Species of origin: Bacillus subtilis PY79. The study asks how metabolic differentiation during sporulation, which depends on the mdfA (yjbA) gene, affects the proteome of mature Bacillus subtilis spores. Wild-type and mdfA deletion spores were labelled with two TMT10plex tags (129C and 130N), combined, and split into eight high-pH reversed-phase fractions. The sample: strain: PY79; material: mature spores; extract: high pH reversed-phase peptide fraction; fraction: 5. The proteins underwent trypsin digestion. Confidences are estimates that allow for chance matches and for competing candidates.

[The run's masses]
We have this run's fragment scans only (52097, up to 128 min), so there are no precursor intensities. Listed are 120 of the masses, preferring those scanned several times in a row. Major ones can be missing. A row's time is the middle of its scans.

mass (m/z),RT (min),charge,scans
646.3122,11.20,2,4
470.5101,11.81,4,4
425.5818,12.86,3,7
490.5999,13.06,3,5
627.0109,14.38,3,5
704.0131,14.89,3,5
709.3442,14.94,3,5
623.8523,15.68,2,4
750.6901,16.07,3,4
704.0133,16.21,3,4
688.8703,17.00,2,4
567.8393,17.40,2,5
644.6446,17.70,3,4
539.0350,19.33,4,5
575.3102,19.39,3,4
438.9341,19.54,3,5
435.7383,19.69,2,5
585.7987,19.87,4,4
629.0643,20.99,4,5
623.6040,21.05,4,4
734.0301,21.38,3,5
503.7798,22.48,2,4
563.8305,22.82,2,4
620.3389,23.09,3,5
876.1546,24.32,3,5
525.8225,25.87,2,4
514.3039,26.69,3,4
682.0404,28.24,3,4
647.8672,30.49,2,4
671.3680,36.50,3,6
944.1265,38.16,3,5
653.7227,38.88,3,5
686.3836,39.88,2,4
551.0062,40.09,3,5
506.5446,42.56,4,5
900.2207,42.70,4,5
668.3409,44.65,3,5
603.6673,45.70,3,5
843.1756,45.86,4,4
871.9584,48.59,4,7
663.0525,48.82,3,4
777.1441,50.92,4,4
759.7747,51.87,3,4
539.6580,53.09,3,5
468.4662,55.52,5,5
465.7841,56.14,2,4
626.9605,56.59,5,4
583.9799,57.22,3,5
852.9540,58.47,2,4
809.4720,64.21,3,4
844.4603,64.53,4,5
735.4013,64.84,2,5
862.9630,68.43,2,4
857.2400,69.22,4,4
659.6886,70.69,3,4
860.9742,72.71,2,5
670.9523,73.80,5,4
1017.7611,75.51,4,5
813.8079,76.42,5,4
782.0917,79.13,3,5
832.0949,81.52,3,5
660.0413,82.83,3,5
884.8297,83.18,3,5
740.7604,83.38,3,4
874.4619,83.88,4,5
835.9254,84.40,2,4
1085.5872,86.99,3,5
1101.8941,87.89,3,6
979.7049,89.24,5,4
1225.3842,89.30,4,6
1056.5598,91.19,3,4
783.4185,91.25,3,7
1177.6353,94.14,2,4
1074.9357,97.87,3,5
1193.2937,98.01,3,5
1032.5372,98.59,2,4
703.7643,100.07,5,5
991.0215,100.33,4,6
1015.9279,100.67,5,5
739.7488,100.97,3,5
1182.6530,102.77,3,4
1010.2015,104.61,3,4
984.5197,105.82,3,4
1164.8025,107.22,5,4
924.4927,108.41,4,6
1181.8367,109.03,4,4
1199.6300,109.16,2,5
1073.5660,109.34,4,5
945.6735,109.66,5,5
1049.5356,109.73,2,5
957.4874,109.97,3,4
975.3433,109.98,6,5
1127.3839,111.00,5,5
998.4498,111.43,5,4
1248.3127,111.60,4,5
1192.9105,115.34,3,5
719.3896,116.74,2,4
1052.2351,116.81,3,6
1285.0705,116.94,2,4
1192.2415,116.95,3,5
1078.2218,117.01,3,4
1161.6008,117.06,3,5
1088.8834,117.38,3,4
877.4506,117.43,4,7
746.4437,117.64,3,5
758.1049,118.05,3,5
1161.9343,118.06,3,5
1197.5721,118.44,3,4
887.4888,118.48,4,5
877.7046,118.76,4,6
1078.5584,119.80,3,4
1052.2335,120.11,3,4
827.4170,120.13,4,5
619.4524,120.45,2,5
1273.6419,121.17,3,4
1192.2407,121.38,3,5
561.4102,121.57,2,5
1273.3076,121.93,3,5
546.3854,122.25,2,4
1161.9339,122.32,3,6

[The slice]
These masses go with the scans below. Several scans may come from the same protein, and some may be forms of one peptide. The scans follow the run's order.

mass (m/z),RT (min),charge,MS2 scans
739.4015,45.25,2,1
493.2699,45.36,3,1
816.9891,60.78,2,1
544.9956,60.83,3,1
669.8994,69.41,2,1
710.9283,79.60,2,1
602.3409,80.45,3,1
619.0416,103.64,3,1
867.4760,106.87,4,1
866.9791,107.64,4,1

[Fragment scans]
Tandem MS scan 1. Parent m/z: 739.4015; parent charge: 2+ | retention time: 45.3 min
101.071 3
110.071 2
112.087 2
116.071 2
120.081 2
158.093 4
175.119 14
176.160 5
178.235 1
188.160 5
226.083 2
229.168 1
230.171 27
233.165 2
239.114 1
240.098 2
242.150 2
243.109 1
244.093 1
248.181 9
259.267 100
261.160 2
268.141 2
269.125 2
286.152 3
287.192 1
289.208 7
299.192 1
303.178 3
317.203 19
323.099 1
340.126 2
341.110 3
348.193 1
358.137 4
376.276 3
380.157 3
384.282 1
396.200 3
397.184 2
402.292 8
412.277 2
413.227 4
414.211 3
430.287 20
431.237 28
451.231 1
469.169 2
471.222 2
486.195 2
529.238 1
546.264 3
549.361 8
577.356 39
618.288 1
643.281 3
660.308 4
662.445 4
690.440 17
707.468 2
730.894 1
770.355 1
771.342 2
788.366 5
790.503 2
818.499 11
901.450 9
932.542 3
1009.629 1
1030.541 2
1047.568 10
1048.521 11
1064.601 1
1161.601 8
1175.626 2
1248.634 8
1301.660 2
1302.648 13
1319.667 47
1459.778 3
Marked peaks: y1+ 175.119; y2+ 303.178; y3+ 431.237; y4+ 546.264; y5+ 660.308; y6+ 788.366; y7+ 901.450; y7++ 451.231; y8+ 1048.521; y9+ 1161.601; b1+ 317.203; b2+ 430.287; b3+ 577.356; b4+ 690.440; b5+ 818.499; b6+ 932.542; b7+ 1047.568; b8+ 1175.626; y1-NH3+ 158.093; y2-NH3+ 286.152; y3-H2O+ 413.227; y3-NH3+ 414.211; y4-NH3+ 529.238; y5-NH3+ 643.281; y6-H2O+ 770.355; y6-NH3+ 771.342; b2-H2O+ 412.277; b7-NH3+ 1030.541; a1+ 289.208; a2+ 402.292; a3+ 549.361; a4+ 662.445; a5+ 790.503; prec-NH3++ 730.894; int LF-CO 233.165; int IQ 242.150; int QN 243.109; int DQ 244.093; int LF 261.160; int QND 358.137; int IQND 471.222; int QNDQ 486.195; immonium Q 101.071; immonium R-NH3 112.087; immonium F 120.081; tag ion 230.171
Sequences that fit:
1) (tmt)-SLFIQNDQQR, 0.99

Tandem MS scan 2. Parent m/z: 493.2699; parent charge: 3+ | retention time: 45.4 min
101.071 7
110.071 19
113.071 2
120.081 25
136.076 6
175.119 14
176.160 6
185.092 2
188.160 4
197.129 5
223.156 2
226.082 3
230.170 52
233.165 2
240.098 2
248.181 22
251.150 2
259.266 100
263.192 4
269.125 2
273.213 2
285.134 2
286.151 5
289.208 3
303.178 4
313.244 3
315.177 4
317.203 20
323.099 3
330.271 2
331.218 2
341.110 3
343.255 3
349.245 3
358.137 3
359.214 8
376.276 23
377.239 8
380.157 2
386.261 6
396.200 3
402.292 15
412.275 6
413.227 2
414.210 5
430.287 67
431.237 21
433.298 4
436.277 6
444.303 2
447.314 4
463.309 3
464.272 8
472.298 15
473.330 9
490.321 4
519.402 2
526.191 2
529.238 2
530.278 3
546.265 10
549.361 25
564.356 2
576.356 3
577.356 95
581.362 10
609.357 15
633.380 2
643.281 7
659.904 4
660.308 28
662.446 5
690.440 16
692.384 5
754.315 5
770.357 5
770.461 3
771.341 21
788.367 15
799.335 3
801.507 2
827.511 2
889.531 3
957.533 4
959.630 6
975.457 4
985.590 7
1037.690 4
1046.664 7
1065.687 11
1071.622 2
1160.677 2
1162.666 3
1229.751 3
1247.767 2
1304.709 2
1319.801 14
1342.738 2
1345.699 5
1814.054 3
Same neutral mass as scan 1, at another charge and at about the same time. The peaks in common include that scan's b3+, b4+, y1+, y2+, y3+, y4+, y5+ and y6+.
Marked peaks: y1+ 175.119; y2+ 303.178; y3+ 431.237; y4+ 546.265; y5+ 660.308; y6+ 788.367; b1+ 317.203; b2+ 430.287; b3+ 577.356; b4+ 690.440; y2-NH3+ 286.151; y3-H2O+ 413.227; y3-NH3+ 414.210; y4-NH3+ 529.238; y5-NH3+ 643.281; y6-H2O+ 770.357; y6-NH3+ 771.341; b2-H2O+ 412.275; a1+ 289.208; a2+ 402.292; a3+ 549.361; a4+ 662.446; int QND 358.137; immonium Q 101.071; immonium F 120.081; tag ion 230.170
Sequences that fit:
1) (tmt)-SLFIQNDQQR, 0.99

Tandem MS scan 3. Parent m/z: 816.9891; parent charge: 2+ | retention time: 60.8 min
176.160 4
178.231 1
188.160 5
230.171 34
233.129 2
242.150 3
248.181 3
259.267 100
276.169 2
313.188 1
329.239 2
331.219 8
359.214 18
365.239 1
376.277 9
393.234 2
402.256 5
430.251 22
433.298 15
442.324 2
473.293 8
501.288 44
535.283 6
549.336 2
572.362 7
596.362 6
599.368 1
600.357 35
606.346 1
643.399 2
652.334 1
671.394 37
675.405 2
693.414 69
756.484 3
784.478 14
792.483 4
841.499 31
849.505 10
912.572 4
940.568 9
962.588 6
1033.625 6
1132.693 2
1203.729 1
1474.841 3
Marked peaks: y1+ 376.277; y2+ 433.298; y3+ 596.362; y4+ 693.414; y5+ 792.483; y6+ 849.505; y7+ 962.588; y8+ 1033.625; y9+ 1132.693; y10+ 1203.729; b1+ 359.214; b2+ 430.251; b3+ 501.288; b4+ 600.357; b5+ 671.394; b6+ 784.478; b7+ 841.499; b8+ 940.568; y4-H2O+ 675.405; a1+ 331.219; a2+ 402.256; a3+ 473.293; a4+ 572.362; a5+ 643.399; a6+ 756.484; a8+ 912.572; int AAV 242.150; int AAVA 313.188; tag ion 230.171
Sequences that fit:
1) (tmt)-EAAVALGVPYGK(tmt), 0.99

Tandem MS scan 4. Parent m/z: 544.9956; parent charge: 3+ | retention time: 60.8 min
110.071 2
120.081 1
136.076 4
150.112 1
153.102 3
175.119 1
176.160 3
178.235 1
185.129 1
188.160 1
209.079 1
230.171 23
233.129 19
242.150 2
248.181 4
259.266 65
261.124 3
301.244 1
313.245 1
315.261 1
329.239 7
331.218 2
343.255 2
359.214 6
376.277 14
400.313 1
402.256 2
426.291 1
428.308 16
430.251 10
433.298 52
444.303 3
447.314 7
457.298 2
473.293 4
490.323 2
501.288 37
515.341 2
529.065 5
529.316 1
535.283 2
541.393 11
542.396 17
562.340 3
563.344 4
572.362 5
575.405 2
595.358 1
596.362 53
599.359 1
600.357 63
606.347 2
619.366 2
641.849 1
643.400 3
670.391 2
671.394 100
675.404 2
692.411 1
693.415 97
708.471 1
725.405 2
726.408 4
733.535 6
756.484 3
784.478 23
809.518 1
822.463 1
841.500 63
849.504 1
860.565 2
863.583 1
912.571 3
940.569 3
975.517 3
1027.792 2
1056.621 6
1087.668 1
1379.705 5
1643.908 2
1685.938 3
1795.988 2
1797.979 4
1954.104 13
Same neutral mass as scan 3, in a different charge state and at about the same time. The peaks in common include that scan's b6+, b7+, b8+, y1+, y2+, y3+, y4+ and y6+.
Marked peaks: y1+ 376.277; y2+ 433.298; y3+ 596.362; y4+ 693.415; y6+ 849.504; b1+ 359.214; b2+ 430.251; b3+ 501.288; b4+ 600.357; b5+ 671.394; b6+ 784.478; b7+ 841.500; b8+ 940.569; y4-H2O+ 675.404; a1+ 331.218; a2+ 402.256; a3+ 473.293; a4+ 572.362; a5+ 643.400; a6+ 756.484; a8+ 912.571; int AL 185.129; int PY-CO 233.129; int AAV 242.150; int PY 261.124; immonium Y 136.076; tag ion 230.171
Sequences that fit:
1) (tmt)-EAAVALGVPYGK(tmt), 0.99

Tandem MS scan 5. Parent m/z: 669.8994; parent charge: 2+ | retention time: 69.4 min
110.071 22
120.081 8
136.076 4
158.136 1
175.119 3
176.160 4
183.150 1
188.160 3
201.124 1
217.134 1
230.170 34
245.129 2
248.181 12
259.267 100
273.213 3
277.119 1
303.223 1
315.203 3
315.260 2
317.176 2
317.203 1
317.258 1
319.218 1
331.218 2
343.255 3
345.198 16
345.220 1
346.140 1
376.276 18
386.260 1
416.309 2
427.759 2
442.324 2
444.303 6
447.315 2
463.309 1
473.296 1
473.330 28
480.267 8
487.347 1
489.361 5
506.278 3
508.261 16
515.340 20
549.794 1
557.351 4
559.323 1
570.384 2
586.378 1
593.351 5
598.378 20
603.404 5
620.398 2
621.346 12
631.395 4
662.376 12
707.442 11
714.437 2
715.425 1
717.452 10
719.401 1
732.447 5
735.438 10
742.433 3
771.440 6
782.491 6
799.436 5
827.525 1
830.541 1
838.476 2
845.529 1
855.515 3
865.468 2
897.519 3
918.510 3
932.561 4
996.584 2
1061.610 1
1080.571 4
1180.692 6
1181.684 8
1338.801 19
Marked peaks: y1+ 376.276; y2+ 473.330; y3+ 620.398; y4+ 717.452; y5+ 830.541; b1+ 345.198; b2+ 508.261; b3+ 621.346; b5+ 865.468; a1+ 317.203; a2+ 480.267; a3+ 593.351; immonium F 120.081; immonium Y 136.076; tag ion 230.170
Sequences that fit:
1) (tmt)-DYLPFPK(tmt) selected as M+1, 0.99

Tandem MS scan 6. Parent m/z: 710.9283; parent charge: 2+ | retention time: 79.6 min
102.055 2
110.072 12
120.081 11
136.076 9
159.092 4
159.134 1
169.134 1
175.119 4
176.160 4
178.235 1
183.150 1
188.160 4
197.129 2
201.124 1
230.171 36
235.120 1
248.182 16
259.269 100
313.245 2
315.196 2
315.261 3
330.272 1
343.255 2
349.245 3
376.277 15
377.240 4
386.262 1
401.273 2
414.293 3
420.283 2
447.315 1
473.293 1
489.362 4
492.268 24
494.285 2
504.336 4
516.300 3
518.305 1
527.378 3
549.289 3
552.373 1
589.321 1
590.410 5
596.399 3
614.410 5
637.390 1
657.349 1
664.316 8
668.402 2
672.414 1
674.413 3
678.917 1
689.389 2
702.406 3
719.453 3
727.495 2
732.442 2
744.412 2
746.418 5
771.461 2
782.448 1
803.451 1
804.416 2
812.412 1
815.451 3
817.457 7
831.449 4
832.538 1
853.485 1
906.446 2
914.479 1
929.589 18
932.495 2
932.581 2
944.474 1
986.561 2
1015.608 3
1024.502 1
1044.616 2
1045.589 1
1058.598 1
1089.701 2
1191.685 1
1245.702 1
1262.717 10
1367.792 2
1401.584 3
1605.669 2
Marked peaks: y1+ 376.277; y2+ 489.362; y3+ 590.410; y4+ 719.453; y5+ 832.538; y6+ 929.589; y7+ 1044.616; b1+ 377.240; b2+ 492.268; b3+ 589.321; b4+ 702.406; b5+ 831.449; b6+ 932.495; b7+ 1045.589; b6-H2O+ 914.479; a1+ 349.245; a4+ 674.413; a5+ 803.451; immonium E 102.055; immonium F 120.081; tag ion 230.171
Sequences that fit:
1) (tmt)-FDPLETLK(tmt), 0.99

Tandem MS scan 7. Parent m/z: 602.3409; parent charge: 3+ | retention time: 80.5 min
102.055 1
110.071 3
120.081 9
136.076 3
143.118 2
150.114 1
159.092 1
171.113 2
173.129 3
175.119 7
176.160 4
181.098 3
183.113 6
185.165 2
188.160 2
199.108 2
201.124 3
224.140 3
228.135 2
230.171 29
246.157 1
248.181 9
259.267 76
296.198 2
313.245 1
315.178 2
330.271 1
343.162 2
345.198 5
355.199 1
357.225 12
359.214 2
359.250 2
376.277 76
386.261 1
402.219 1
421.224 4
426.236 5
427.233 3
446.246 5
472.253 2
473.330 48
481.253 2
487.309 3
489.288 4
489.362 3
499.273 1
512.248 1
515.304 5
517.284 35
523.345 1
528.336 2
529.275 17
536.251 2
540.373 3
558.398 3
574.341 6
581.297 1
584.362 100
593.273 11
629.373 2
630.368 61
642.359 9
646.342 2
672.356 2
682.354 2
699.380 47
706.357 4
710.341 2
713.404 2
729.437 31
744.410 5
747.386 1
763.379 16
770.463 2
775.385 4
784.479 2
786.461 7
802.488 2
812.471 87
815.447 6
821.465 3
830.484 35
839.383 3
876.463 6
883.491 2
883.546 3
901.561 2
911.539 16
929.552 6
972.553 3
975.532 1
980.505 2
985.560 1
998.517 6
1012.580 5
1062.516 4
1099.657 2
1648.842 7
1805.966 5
Marked peaks: y1+ 175.119; y3+ 421.224; y4+ 536.251; y5+ 593.273; y6+ 706.357; y7+ 763.379; y8+ 876.463; y9+ 975.532; b1+ 359.214; b2+ 446.246; b3+ 517.284; b4+ 630.368; b5+ 729.437; b6+ 830.484; b7+ 929.552; b9+ 1099.657; y3-CH4SO+ 357.225; y4-CH4SO+ 472.253; y5-CH4SO+ 529.275; y6-CH4SO+ 642.359; y7-CH4SO+ 699.380; y10-CH4SO+ 1012.580; b3-H2O+ 499.273; b6-H2O+ 812.471; b7-H2O+ 911.539; a3+ 489.288; a6+ 802.488; a7+ 901.561; int GLG 228.135; int GLGD 343.162; immonium E 102.055; tag ion 230.171
Sequences that fit:
1) (tmt)-ESAIVTVIGLGDVM(ox)R, 0.99

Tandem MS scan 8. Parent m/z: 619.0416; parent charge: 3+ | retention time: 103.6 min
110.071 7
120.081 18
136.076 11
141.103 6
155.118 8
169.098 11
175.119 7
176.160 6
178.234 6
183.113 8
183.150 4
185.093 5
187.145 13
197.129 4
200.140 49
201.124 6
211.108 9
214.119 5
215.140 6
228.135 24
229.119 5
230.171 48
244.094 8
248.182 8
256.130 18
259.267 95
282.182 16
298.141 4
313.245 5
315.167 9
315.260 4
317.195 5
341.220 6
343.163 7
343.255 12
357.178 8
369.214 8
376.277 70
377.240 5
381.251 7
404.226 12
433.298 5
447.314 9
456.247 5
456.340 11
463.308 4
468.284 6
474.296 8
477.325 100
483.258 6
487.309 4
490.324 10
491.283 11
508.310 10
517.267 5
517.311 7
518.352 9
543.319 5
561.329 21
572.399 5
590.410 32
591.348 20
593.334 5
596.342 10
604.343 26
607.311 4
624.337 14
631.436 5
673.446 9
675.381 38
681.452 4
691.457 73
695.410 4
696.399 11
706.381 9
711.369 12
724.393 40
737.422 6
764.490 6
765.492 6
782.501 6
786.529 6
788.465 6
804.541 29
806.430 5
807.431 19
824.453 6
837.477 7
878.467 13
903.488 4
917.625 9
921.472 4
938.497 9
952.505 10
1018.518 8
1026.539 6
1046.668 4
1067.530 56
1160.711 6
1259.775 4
Marked peaks: y1+ 376.277; y2+ 477.325; y3+ 590.410; y4+ 691.457; y5+ 804.541; y6+ 917.625; y7+ 1046.668; y8+ 1160.711; y9+ 1259.775; b2+ 228.135; b3+ 315.167; b5+ 483.258; b6+ 596.342; b7+ 695.410; b9+ 938.497; y3-H2O+ 572.399; y4-H2O+ 673.446; y5-H2O+ 786.529; b2-NH3+ 211.108; b3-NH3+ 298.141; b9-NH3+ 921.472; a2+ 200.140; int SPA 256.130; int PAI 282.182; int VNE 343.163; int NEL 357.178; int ISPA 369.214; int PAIV 381.251; int IVNE 456.247; int PAIVNE 624.337; tag ion 230.171
Sequences that fit:
1) NISPAIVNELITLTK(tmt), 0.99

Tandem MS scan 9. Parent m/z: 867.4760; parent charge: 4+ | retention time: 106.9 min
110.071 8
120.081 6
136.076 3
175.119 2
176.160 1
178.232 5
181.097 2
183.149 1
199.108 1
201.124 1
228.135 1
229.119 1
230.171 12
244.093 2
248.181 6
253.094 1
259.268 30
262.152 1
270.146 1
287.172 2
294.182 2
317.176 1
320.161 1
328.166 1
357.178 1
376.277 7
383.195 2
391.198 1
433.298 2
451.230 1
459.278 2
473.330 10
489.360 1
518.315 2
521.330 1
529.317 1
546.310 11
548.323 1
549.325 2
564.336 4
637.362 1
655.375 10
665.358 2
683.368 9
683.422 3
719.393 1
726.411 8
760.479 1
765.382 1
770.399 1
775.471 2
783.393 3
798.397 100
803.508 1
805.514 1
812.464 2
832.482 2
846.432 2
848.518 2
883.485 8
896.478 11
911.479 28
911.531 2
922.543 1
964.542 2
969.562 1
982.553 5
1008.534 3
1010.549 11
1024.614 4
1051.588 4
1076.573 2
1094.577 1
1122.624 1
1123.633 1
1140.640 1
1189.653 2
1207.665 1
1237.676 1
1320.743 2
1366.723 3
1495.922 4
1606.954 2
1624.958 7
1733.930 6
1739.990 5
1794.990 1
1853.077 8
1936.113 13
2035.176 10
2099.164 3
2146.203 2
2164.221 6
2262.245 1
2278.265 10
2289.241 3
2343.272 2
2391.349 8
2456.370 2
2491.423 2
Marked peaks: y1+ 175.119; y6+ 683.422; y7+ 812.464; y8+ 911.531; y9+ 1024.614; y11+ 1495.922; y12+ 1624.958; y13+ 1739.990; y14+ 1853.077; y16+ 2099.164; b3+ 459.278; b4+ 546.310; b5+ 683.368; b6+ 798.397; b7+ 911.479; b8+ 1010.549; b9+ 1123.633; b10+ 1237.676; b11+ 1366.723; y12-H2O+ 1606.954; y15-CH4SO+ 1936.113; y16-CH4SO+ 2035.176; y17-CH4SO+ 2164.221; y18-CH4SO+ 2278.265; y19-CH4SO+ 2391.349; b5-H2O+ 665.358; a4+ 518.315; a5+ 655.375; a6+ 770.399; a7+ 883.485; a8+ 982.553; int DL-CO 201.124; int LN 228.135; int DL 229.119; int NE 244.093; int HD 253.094; int LNE 357.178; immonium H 110.071; tag ion 230.171
Sequences that fit:
1) (tmt)-ATGSHDLVLNEVM(ox)LDENK(tmt)LVELLQGPR selected as M+2, 0.99

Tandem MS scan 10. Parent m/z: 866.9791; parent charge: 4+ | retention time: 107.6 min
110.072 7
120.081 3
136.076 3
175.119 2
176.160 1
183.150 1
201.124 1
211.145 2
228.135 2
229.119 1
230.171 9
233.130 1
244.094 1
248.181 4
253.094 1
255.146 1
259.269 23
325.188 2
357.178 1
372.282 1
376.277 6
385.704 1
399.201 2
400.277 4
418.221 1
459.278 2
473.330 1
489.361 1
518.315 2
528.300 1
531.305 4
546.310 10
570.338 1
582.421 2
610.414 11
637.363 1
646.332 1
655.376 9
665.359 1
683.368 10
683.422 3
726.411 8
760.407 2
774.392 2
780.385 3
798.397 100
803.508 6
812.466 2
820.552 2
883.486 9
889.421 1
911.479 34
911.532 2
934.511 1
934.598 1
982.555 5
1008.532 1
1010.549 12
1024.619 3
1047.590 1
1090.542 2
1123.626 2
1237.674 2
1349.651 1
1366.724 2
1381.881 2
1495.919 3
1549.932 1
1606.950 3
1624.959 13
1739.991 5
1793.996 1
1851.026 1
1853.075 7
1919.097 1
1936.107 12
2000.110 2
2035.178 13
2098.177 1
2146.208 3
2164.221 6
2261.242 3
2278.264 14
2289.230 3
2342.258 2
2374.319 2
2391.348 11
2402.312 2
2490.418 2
Marked peaks: y1+ 175.119; y5+ 570.338; y6+ 683.422; y7+ 812.466; y8+ 911.532; y9+ 1024.619; y10+ 1381.881; y11+ 1495.919; y12+ 1624.959; y13+ 1739.991; y14+ 1853.075; y15+ 2000.110; y18+ 2342.258; b3+ 459.278; b4+ 546.310; b5+ 683.368; b6+ 798.397; b7+ 911.479; b8+ 1010.549; b9+ 1123.626; b10+ 1237.674; b11+ 1366.724; y2-NH3+ 255.146; y12-H2O+ 1606.950; y15-CH4SO+ 1936.107; y16-CH4SO+ 2035.178; y17-CH4SO+ 2164.221; y18-CH4SO+ 2278.264; y19-CH4SO+ 2391.348; y20-CH4SO+ 2490.418; b4-H2O+ 528.300; b5-H2O+ 665.359; b6-H2O+ 780.385; a4+ 518.315; a5+ 655.376; a7+ 883.486; a8+ 982.555; int DL-CO 201.124; int LN 228.135; int DL 229.119; int NE 244.094; int HD 253.094; int LNE 357.178; immonium H 110.072; tag ion 230.171
Sequences that fit:
1) (tmt)-ATGSHDLVLNEVM(ox)LDENK(tmt)LVELLQGPR, 0.99

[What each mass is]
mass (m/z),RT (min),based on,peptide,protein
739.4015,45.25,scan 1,(tmt)-SLFIQNDQQR,ydbM
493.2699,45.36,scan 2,(tmt)-SLFIQNDQQR,ydbM
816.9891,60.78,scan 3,(tmt)-EAAVALGVPYGK(tmt),artQ
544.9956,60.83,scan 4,(tmt)-EAAVALGVPYGK(tmt),artQ
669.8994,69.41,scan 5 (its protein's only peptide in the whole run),(tmt)-DYLPFPK(tmt) selected as M+1,lcfA (rests on one peptide)
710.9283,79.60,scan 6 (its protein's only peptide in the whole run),(tmt)-FDPLETLK(tmt),lcfA (rests on one peptide)
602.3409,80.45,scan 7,(tmt)-ESAIVTVIGLGDVM(ox)R,artQ
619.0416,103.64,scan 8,NISPAIVNELITLTK(tmt),artQ
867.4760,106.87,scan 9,(tmt)-ATGSHDLVLNEVM(ox)LDENK(tmt)LVELLQGPR selected as M+2,ydbM
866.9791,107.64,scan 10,(tmt)-ATGSHDLVLNEVM(ox)LDENK(tmt)LVELLQGPR,ydbM

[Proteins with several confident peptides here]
- Scans 1, 2, 9 and 10: 2 peptides of Putative acyl-CoA dehydrogenase YdbM (ydbM, P96608). These scans cover residues 2-11 and 205-231 of its 381 residues.
- Scans 3, 4, 7 and 8: 3 peptides of Arginine transport system permease protein ArtQ (artQ, P54536). These scans cover residues 121-132 and 145-174 of its 219 residues.
- Scans 5 and 6: 2 peptides of Long-chain-fatty-acid--CoA ligase (lcfA, P94547). These scans cover residues 154-160 and 284-291 of its 560 residues.